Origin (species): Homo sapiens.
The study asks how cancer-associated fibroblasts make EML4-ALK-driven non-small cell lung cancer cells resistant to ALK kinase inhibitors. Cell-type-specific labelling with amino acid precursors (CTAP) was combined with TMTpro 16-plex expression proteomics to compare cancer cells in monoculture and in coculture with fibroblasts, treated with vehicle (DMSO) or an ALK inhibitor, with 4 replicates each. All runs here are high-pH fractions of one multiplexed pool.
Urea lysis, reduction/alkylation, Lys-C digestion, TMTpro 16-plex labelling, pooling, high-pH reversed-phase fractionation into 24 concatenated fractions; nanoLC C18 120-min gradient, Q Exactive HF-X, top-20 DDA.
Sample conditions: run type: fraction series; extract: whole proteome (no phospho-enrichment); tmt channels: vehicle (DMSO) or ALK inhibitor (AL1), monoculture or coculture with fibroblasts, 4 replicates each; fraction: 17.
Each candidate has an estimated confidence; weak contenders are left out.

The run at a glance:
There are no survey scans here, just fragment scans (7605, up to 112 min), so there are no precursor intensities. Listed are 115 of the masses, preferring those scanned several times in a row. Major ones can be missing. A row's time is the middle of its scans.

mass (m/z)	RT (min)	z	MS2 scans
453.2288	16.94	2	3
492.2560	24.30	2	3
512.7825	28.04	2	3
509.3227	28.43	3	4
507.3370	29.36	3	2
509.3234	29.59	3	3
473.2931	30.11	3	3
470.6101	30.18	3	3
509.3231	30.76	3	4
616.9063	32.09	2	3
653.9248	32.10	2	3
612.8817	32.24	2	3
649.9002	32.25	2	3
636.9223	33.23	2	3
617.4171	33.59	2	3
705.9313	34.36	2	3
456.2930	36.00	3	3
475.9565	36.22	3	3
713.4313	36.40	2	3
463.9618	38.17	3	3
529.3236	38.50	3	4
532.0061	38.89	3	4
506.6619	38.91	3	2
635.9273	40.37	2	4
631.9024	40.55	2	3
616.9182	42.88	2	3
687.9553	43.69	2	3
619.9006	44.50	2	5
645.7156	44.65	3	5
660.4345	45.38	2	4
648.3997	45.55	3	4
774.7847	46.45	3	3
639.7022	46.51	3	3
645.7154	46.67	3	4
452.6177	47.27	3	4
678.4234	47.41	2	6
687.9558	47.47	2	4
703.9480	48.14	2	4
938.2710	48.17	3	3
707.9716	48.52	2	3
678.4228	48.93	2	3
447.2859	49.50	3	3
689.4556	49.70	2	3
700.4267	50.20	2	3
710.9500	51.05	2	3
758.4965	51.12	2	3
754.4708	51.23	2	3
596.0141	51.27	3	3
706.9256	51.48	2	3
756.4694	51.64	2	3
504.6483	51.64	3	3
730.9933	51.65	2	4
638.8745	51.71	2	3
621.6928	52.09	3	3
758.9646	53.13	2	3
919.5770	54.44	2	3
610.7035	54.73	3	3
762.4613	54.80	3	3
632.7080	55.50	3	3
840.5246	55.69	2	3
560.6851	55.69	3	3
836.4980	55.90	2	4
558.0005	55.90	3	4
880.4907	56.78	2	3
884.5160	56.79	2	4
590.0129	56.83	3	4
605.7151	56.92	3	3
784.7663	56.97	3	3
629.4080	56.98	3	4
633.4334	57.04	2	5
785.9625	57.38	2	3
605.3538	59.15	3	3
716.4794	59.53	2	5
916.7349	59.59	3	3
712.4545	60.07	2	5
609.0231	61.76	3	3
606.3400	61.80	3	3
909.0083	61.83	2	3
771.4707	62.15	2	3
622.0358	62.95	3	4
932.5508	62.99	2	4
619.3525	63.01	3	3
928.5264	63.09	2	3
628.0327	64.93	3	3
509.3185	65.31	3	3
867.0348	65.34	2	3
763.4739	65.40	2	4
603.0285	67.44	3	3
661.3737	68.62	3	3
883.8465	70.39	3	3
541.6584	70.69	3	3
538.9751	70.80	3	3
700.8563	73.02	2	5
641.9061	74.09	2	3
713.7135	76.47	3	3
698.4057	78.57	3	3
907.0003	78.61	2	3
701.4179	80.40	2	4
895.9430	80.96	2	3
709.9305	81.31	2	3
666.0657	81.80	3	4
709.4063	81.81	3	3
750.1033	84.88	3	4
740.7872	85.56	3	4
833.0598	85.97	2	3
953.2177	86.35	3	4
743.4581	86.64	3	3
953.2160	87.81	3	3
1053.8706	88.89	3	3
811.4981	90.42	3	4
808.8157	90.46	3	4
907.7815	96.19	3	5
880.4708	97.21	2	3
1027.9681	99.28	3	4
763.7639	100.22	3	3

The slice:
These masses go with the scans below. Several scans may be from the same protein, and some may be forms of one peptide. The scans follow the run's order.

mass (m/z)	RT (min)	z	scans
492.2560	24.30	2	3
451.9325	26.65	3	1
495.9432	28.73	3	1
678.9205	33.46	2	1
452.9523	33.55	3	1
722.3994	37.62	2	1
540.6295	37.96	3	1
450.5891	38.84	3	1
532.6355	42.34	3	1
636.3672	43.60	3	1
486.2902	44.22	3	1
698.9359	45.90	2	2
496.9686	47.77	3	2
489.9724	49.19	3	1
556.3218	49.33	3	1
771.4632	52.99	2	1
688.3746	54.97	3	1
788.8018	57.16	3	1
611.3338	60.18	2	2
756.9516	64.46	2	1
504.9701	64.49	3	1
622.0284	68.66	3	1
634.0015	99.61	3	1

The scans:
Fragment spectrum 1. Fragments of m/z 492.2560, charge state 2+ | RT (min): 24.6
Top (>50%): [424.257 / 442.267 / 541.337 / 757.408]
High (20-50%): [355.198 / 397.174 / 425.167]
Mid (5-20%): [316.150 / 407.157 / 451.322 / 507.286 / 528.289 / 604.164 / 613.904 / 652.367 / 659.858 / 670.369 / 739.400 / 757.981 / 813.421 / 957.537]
Peak assignments: no assignments
Peptide: no confident match

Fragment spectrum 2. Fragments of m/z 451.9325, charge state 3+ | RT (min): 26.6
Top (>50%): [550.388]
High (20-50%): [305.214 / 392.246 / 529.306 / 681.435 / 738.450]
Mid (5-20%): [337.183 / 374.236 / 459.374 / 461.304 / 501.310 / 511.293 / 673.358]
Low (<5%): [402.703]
Peak assignments: 550.39 y2, 681.44 y3, 738.45 y4, 392.25 b1, 529.31 b2, 673.36 b4, 337.18 b4²⁺, 402.70 b5²⁺, 511.29 b2-H2O, 501.31 a2, 305.21 cleaved tag
Peptide: [+304.2071]-SHSGMVK[+304.2071] [0.99]
Protein: Golgi-resident adenosine 3',5'-bisphosphate 3'-phosphatase (BPNT2, Q9NX62)

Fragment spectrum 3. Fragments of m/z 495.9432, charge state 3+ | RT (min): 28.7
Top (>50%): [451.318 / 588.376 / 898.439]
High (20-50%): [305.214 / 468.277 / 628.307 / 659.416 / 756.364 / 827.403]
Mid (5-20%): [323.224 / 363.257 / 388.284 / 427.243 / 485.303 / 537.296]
Peak assignments: 451.32 y1, 588.38 y2, 659.42 y3, 468.28 b1, 628.31 b2, 756.36 b3, 827.40 b4, 898.44 b5, 305.21 cleaved tag
Peptide: [+304.2071]-YC[+57.0215]QAAHK[+304.2071] [0.99]
Protein: TBC1 domain family member 24 (TBC1D24, Q9ULP9)

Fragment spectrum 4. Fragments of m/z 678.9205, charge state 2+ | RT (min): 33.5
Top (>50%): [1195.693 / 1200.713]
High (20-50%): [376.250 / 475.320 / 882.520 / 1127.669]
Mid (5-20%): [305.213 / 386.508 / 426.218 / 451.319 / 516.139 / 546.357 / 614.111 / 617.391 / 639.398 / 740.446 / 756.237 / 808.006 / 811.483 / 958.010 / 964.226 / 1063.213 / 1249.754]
Peak assignments: 451.32 y1, 639.40 y3, 740.45 y4, 811.48 y5, 882.52 y6, 376.25 b1, 475.32 b2, 546.36 b3, 617.39 b4, 305.21 cleaved tag
Peptide: [+304.2071]-AVAATSTK[+304.2071] [0.99]
Protein: SEC23-interacting protein (SEC23IP, Q9Y6Y8)

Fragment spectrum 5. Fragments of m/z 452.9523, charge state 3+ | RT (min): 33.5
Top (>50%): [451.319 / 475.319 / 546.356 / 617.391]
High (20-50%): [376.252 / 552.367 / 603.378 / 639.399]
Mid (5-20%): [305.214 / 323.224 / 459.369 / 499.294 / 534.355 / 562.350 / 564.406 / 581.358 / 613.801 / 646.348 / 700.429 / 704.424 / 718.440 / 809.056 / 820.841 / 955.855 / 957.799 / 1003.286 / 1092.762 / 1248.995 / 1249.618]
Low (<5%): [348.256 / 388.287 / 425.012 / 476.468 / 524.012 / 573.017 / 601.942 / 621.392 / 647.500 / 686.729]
The same neutral mass as scan 4, in a different charge state and at about the same time. Shared peaks include scan 4's b1, b2, b3, b4, y1 and y3.
Peak assignments: 451.32 y1, 552.37 y2, 639.40 y3, 376.25 b1, 475.32 b2, 546.36 b3, 617.39 b4, 718.44 b5, 534.36 y2-H2O, 621.39 y3-H2O, 700.43 b5-H2O, 348.26 a1, 305.21 cleaved tag
Peptide: [+304.2071]-AVAATSTK[+304.2071] [0.90]
Protein: SEC23-interacting protein (SEC23IP, Q9Y6Y8)

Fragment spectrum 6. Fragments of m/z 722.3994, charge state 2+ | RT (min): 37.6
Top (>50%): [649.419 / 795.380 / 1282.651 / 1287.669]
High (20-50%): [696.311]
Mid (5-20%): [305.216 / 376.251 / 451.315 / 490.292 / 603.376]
Peak assignments: 451.32 y1, 649.42 y3, 376.25 b1, 696.31 b3, 795.38 b4, 305.22 cleaved tag
Peptide: [+304.2071]-AC[+57.0215]C[+57.0215]VPTK[+304.2071] [0.95]
Protein: Bone morphogenetic protein 10 (BMP10, O95393) (or a close relative)

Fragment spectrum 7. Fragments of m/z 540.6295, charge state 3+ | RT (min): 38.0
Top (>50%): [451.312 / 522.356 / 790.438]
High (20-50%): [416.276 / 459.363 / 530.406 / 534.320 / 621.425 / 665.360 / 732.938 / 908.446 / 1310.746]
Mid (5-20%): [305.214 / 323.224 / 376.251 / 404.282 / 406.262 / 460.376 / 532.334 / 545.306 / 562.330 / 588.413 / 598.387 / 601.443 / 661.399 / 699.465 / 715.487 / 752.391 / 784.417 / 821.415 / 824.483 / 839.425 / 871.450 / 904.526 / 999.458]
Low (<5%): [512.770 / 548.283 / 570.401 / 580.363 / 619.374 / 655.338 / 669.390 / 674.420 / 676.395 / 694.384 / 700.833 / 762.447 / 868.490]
Peak assignments: 522.36 y2, 621.43 y3, 868.49 y5, 406.26 b1, 534.32 b2, 665.36 b3, 752.39 b4, 839.43 b5, 999.46 b6, 821.42 b5-H2O, 305.21 cleaved tag
Peptide: [+304.2071]-TQMSSC[+57.0215]VAK[+304.2071] [0.99]
Protein: Cytoskeleton-associated protein 5 (CKAP5, Q14008)

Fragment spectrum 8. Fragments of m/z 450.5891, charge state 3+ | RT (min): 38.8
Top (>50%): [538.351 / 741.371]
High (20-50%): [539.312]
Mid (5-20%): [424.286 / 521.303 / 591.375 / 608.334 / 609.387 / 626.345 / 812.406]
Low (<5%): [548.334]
Peak assignments: 538.35 y2, 609.39 y3, 539.31 b2, 626.35 b3, 741.37 b4, 812.41 b5, 591.38 y3-H2O, 521.30 b2-H2O, 608.33 b3-H2O, 424.29 a1
Peptide: [+304.2071]-FSSDASK[+304.2071] [0.98]
Protein: Filamin-C (FLNC, Q14315)

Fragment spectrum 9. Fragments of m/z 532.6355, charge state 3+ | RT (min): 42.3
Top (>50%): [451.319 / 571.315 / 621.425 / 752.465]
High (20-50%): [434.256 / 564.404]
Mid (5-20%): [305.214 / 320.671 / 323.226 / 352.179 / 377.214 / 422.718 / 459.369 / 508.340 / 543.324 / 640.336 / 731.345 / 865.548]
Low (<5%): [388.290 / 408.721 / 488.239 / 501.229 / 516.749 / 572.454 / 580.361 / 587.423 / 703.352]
Peak assignments: 451.32 y1, 564.40 y2, 621.43 y3, 752.47 y4, 865.55 y5, 434.26 b1, 571.32 b2, 731.35 b3, 422.72 b4²⁺, 488.24 b5²⁺, 516.75 b6²⁺, 543.32 a2, 703.35 a3, 305.21 cleaved tag
Peptide: [+304.2071]-EHC[+57.0215]LMGIK[+304.2071] [0.99]
Protein: N(6)-adenosine-methyltransferase non-catalytic subunit METTL14 (METTL14, Q9HCE5)

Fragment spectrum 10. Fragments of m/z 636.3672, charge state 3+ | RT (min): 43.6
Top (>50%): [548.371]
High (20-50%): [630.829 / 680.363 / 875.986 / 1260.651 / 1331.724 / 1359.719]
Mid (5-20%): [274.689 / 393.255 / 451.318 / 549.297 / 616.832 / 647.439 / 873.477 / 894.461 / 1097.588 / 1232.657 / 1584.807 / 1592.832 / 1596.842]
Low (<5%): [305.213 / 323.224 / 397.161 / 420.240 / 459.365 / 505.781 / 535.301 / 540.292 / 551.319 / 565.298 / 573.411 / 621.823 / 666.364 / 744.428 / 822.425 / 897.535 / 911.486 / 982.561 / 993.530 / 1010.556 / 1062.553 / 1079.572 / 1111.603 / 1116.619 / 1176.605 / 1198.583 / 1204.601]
Peak assignments: 451.32 y1, 548.37 y2, 274.69 y2²⁺, 647.44 y3, 897.54 y5, 744.43 y10²⁺, 420.24 b1, 911.49 b5, 1010.56 b6, 505.78 b6²⁺, 1097.59 b7, 549.30 b7²⁺, 1260.65 b8, 630.83 b8²⁺, 1359.72 b9, 680.36 b9²⁺, 894.46 b5-NH3, 993.53 b6-NH3, 1079.57 b7-H2O, 540.29 b7-H2O²⁺, 621.82 b8-H2O²⁺, 982.56 a6, 1232.66 a8, 1331.72 a9, 305.21 cleaved tag
Peptide: [+304.2071]-DRTYAVSYVPK[+304.2071] [0.99]
Protein: Filamin-C (FLNC, Q14315)

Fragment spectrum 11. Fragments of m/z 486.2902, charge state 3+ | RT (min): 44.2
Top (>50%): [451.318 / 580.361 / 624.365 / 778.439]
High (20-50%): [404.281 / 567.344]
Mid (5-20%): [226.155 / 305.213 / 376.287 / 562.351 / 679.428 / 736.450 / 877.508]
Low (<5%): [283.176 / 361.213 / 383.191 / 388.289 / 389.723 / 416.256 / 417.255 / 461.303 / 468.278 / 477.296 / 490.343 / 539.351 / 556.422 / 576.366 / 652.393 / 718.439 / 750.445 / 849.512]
Peak assignments: 451.32 y1, 580.36 y2, 679.43 y3, 736.45 y4, 417.26 y5²⁺, 404.28 b1, 567.34 b2, 624.37 b3, 778.44 b5, 877.51 b6, 562.35 y2-H2O, 718.44 y4-H2O, 376.29 a1, 539.35 a2, 750.45 a5, 849.51 a6, 383.19 internal-PGVE, 305.21 cleaved tag
Peptide: [+304.2071]-VYGPGVEK[+304.2071] [0.90]
Protein: Filamin-C (FLNC, Q14315)

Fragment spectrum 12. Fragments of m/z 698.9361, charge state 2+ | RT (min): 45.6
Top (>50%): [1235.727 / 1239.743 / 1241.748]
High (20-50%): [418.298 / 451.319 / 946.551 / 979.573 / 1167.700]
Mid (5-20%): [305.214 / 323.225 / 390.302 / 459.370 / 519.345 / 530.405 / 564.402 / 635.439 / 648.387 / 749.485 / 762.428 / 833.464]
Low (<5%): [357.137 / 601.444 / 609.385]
Peak assignments: 451.32 y1, 564.40 y2, 635.44 y3, 749.49 y4, 979.57 y6, 418.30 b1, 519.35 b2, 648.39 b3, 762.43 b4, 833.46 b5, 946.55 b6, 390.30 a1, 305.21 cleaved tag
Peptide: [+304.2071]-LTENAIK[+304.2071] [0.99]
Protein: Isoform 3 of Nesprin-1 (SYNE1, Q8NF91-3) (or a close relative)

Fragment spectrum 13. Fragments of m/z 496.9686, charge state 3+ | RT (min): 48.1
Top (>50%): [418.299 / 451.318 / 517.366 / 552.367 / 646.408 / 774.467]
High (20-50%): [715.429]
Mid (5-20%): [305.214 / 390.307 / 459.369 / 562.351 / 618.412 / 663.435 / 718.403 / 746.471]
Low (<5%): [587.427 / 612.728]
Peak assignments: 451.32 y1, 552.37 y2, 715.43 y3, 418.30 b1, 517.37 b2, 646.41 b3, 774.47 b4, 390.31 a1, 618.41 a3, 746.47 a4, 305.21 cleaved tag
Peptide: [+304.2071]-LVEQYTK[+304.2071] [0.99]
Protein: Splicing factor 3A subunit 1 (SF3A1, Q15459)

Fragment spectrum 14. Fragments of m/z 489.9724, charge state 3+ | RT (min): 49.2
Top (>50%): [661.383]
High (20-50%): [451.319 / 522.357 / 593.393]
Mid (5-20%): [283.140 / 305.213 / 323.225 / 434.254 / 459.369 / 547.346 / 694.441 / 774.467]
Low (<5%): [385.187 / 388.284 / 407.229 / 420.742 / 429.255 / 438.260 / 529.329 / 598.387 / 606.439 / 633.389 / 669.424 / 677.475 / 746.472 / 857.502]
Peak assignments: 451.32 y1, 522.36 y2, 593.39 y3, 694.44 y4, 434.25 b1, 547.35 b2, 661.38 b3, 774.47 b4, 529.33 b2-H2O, 857.50 b5-H2O, 633.39 a3, 746.47 a4, 305.21 cleaved tag
Peptide: [+304.2071]-ELNITAAK[+304.2071] [0.99]
Protein: Small ribosomal subunit protein eS7 (RPS7, P62081)

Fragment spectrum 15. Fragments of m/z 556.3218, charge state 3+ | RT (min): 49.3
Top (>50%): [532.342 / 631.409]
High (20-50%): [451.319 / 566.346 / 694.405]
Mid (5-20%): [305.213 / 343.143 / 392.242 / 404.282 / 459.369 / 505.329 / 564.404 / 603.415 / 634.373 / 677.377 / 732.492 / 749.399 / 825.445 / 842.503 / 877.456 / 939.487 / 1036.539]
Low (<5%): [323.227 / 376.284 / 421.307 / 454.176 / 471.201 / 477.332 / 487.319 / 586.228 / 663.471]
Peak assignments: 451.32 y1, 566.35 y2, 694.41 y3, 825.45 y4, 939.49 y5, 1036.54 y6, 404.28 b1, 532.34 b2, 631.41 b3, 842.50 b5, 677.38 y3-NH3, 376.28 a1, 603.42 a3, 343.14 internal-PNM, 471.20 internal-PNMQ, 586.23 internal-PNMQD, 305.21 cleaved tag
Peptide: [+304.2071]-VQVPNMQDK[+304.2071] [0.99]
Protein: Splicing factor 3A subunit 1 (SF3A1, Q15459)

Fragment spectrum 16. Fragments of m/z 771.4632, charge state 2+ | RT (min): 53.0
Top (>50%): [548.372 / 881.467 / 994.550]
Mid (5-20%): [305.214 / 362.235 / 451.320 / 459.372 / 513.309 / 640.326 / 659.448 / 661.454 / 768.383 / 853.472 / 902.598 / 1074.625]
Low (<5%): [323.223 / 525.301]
Peak assignments: 451.32 y1, 548.37 y2, 661.45 y3, 902.60 y5, 362.24 b1, 525.30 b2, 640.33 b3, 768.38 b4, 881.47 b5, 994.55 b6, 853.47 a5, 305.21 cleaved tag
Peptide: [+304.2071]-GYDQIIPK[+304.2071] [0.99]
Protein: Protein O-glucosyltransferase 1 (POGLUT1, Q8NBL1)

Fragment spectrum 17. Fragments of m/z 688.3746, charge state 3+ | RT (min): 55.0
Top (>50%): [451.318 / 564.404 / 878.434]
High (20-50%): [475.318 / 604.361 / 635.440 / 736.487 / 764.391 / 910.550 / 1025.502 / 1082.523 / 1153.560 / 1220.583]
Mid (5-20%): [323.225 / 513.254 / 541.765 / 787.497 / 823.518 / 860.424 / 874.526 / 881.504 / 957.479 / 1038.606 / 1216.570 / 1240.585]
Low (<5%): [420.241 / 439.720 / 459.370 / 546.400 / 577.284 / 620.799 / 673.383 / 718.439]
Peak assignments: 451.32 y1, 564.40 y2, 635.44 y3, 736.49 y4, 823.52 y5, 910.55 y6, 1038.61 y8, 475.32 b2, 604.36 b3, 764.39 b4, 878.43 b5, 1025.50 b6, 1082.52 b7, 1153.56 b8, 1240.59 b9, 860.42 b5-H2O
Peptide: [+304.2071]-GLEC[+57.0215]NFGASSTALK[+304.2071] [0.99]
Protein: CCN family member 1 (CCN1, O00622)

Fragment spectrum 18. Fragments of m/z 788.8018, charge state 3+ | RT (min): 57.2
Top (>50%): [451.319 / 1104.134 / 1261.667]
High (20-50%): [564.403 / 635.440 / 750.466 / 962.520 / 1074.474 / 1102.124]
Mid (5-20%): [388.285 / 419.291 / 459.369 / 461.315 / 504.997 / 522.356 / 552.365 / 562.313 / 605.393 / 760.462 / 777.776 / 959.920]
Peak assignments: 451.32 y1, 522.36 y2, 635.44 y3, 552.37 y7²⁺, 461.32 b1, 760.46 b4, 962.52 b6, 1261.67 b9
Peptide: [+304.2071]-RGLESDVAELRAQLAK[+304.2071] [0.90]
Protein: Lamin-B2 (LMNB2, Q03252)

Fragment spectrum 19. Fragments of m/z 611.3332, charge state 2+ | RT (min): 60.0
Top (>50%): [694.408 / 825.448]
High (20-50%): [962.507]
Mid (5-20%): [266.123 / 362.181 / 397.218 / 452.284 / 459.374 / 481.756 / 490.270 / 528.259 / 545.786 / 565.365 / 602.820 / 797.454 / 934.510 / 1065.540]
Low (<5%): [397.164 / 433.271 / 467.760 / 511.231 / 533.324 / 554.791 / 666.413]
Peak assignments: 397.22 y3, 528.26 y4, 452.28 b1, 565.37 b2, 694.41 b3, 825.45 b4, 962.51 b5, 481.76 b5²⁺, 545.79 b6²⁺, 511.23 y4-NH3, 666.41 a3, 797.45 a4, 934.51 a5, 602.82 precursor-NH3²⁺, 266.12 internal-HQ, 397.16 internal-MHQ
Peptide: [+304.2071]-FLEMHQL [0.99]
Protein: Phosphoserine aminotransferase (PSAT1, Q9Y617)

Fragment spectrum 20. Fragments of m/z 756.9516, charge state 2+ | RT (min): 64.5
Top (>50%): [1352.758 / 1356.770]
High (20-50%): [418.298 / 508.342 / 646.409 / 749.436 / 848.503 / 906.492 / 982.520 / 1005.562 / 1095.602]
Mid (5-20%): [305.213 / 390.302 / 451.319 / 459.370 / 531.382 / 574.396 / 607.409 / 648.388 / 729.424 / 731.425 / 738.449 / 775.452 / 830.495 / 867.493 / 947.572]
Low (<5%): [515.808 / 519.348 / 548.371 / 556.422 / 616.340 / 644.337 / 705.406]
Peak assignments: 451.32 y1, 508.34 y2, 607.41 y3, 738.45 y4, 867.49 y5, 982.52 y6, 1095.60 y7, 418.30 b1, 531.38 b2, 646.41 b3, 775.45 b4, 906.49 b5, 1005.56 b6, 390.30 a1, 305.21 cleaved tag
Peptide: [+304.2071]-LIDEMVGK[+304.2071] [0.99]
Protein: Protein XRP2 (RP2, O75695)

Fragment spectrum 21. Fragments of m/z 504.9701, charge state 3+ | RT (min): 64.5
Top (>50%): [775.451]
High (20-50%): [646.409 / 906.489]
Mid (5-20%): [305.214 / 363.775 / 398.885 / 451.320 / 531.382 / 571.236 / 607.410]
The same neutral mass as scan 20, at another charge and at about the same time. Shared peaks include scan 20's b2, b3, b4, b5, y1 and y3.
Peak assignments: 451.32 y1, 607.41 y3, 531.38 b2, 646.41 b3, 775.45 b4, 906.49 b5, 305.21 cleaved tag
Peptide: [+304.2071]-LIDEMVGK[+304.2071] [0.99]
Protein: Protein XRP2 (RP2, O75695)

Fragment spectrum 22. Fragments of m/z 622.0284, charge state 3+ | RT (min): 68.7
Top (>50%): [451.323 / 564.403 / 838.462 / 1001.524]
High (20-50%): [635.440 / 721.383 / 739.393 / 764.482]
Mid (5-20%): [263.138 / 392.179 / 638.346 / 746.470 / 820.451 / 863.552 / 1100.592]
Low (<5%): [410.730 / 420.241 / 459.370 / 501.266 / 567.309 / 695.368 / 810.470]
Peak assignments: 451.32 y1, 564.40 y2, 635.44 y3, 764.48 y4, 863.55 y5, 420.24 b1, 567.31 b2, 638.35 b3, 739.39 b4, 838.46 b5, 1001.52 b6, 1100.59 b7, 746.47 y4-H2O, 721.38 b4-H2O, 820.45 b5-H2O, 810.47 a5, 263.14 internal-VY, 392.18 internal-YVE
Peptide: [+304.2071]-DFATVYVEAIK[+304.2071] [0.99]
Protein: Apolipoprotein A-I (APOA1, P15497, Bos taurus), a common contaminant

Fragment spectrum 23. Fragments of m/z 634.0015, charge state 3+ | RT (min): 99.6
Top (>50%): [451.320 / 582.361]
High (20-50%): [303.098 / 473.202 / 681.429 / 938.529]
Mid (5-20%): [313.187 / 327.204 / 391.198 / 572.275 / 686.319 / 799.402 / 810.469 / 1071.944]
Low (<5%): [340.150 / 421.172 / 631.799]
Peak assignments: 451.32 y1, 582.36 y2, 681.43 y3, 810.47 y4, 938.53 y5, 303.10 b2, 473.20 b4, 572.28 b5, 686.32 b6, 799.40 b7, 313.19 internal-VVN, 327.20 internal-VNL, 391.20 internal-NLY, 421.17 internal-YQE
Peptide: [+42.0106]-MEAVVNLYQEVMK[+304.2071] [0.99]
Protein: Very long chain fatty acid elongase 1 (ELOVL1, Q9BW60)

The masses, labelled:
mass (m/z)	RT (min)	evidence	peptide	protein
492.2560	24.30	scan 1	no label	-
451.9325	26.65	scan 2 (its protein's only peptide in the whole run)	[+304.2071]-SHSGMVK[+304.2071]	BPNT2 (rests on one peptide)
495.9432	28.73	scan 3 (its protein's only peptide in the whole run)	[+304.2071]-YC[+57.0215]QAAHK[+304.2071]	TBC1D24 (rests on one peptide)
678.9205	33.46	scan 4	[+304.2071]-AVAATSTK[+304.2071]	SEC23IP
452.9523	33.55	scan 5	[+304.2071]-AVAATSTK[+304.2071]	SEC23IP
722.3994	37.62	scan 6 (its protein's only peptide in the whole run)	[+304.2071]-AC[+57.0215]C[+57.0215]VPTK[+304.2071]	BMP10 (or a close relative) (rests on one peptide)
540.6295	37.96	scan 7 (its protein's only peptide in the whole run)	[+304.2071]-TQMSSC[+57.0215]VAK[+304.2071]	CKAP5 (rests on one peptide)
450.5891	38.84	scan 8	[+304.2071]-FSSDASK[+304.2071]	FLNC
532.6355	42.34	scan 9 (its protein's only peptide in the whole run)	[+304.2071]-EHC[+57.0215]LMGIK[+304.2071]	METTL14 (rests on one peptide)
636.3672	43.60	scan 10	[+304.2071]-DRTYAVSYVPK[+304.2071]	FLNC
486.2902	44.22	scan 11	[+304.2071]-VYGPGVEK[+304.2071]	FLNC
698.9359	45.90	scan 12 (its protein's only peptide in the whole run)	[+304.2071]-LTENAIK[+304.2071]	SYNE1 (or a close relative) (rests on one peptide)
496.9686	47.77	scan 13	[+304.2071]-LVEQYTK[+304.2071]	SF3A1
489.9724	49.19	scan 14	[+304.2071]-ELNITAAK[+304.2071]	RPS7
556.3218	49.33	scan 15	[+304.2071]-VQVPNMQDK[+304.2071]	SF3A1
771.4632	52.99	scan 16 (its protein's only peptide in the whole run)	[+304.2071]-GYDQIIPK[+304.2071]	POGLUT1 (rests on one peptide)
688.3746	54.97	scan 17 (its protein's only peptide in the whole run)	[+304.2071]-GLEC[+57.0215]NFGASSTALK[+304.2071]	CCN1 (rests on one peptide)
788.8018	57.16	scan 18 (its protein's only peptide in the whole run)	[+304.2071]-RGLESDVAELRAQLAK[+304.2071]	LMNB2 (rests on one peptide)
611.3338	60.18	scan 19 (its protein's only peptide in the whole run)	[+304.2071]-FLEMHQL	PSAT1 (rests on one peptide)
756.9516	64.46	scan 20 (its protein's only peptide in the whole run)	[+304.2071]-LIDEMVGK[+304.2071]	RP2 (rests on one peptide)
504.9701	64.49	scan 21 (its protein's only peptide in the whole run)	[+304.2071]-LIDEMVGK[+304.2071]	RP2 (rests on one peptide)
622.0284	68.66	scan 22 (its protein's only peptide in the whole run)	[+304.2071]-DFATVYVEAIK[+304.2071]	APOA1 of Bos taurus, a contaminant (rests on one peptide)
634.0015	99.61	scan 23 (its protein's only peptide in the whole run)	[+42.0106]-MEAVVNLYQEVMK[+304.2071]	ELOVL1 (rests on one peptide)

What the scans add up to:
- Scans 8, 10 and 11: 3 peptides of Filamin-C (FLNC, Q14315). These scans cover residues 333-343, 769-776 and 2631-2637 of its 2725 residues.
- Scans 13 and 15: 2 peptides of Splicing factor 3A subunit 1 (SF3A1, Q15459). These scans cover residues 211-217 and 709-717 of its 793 residues.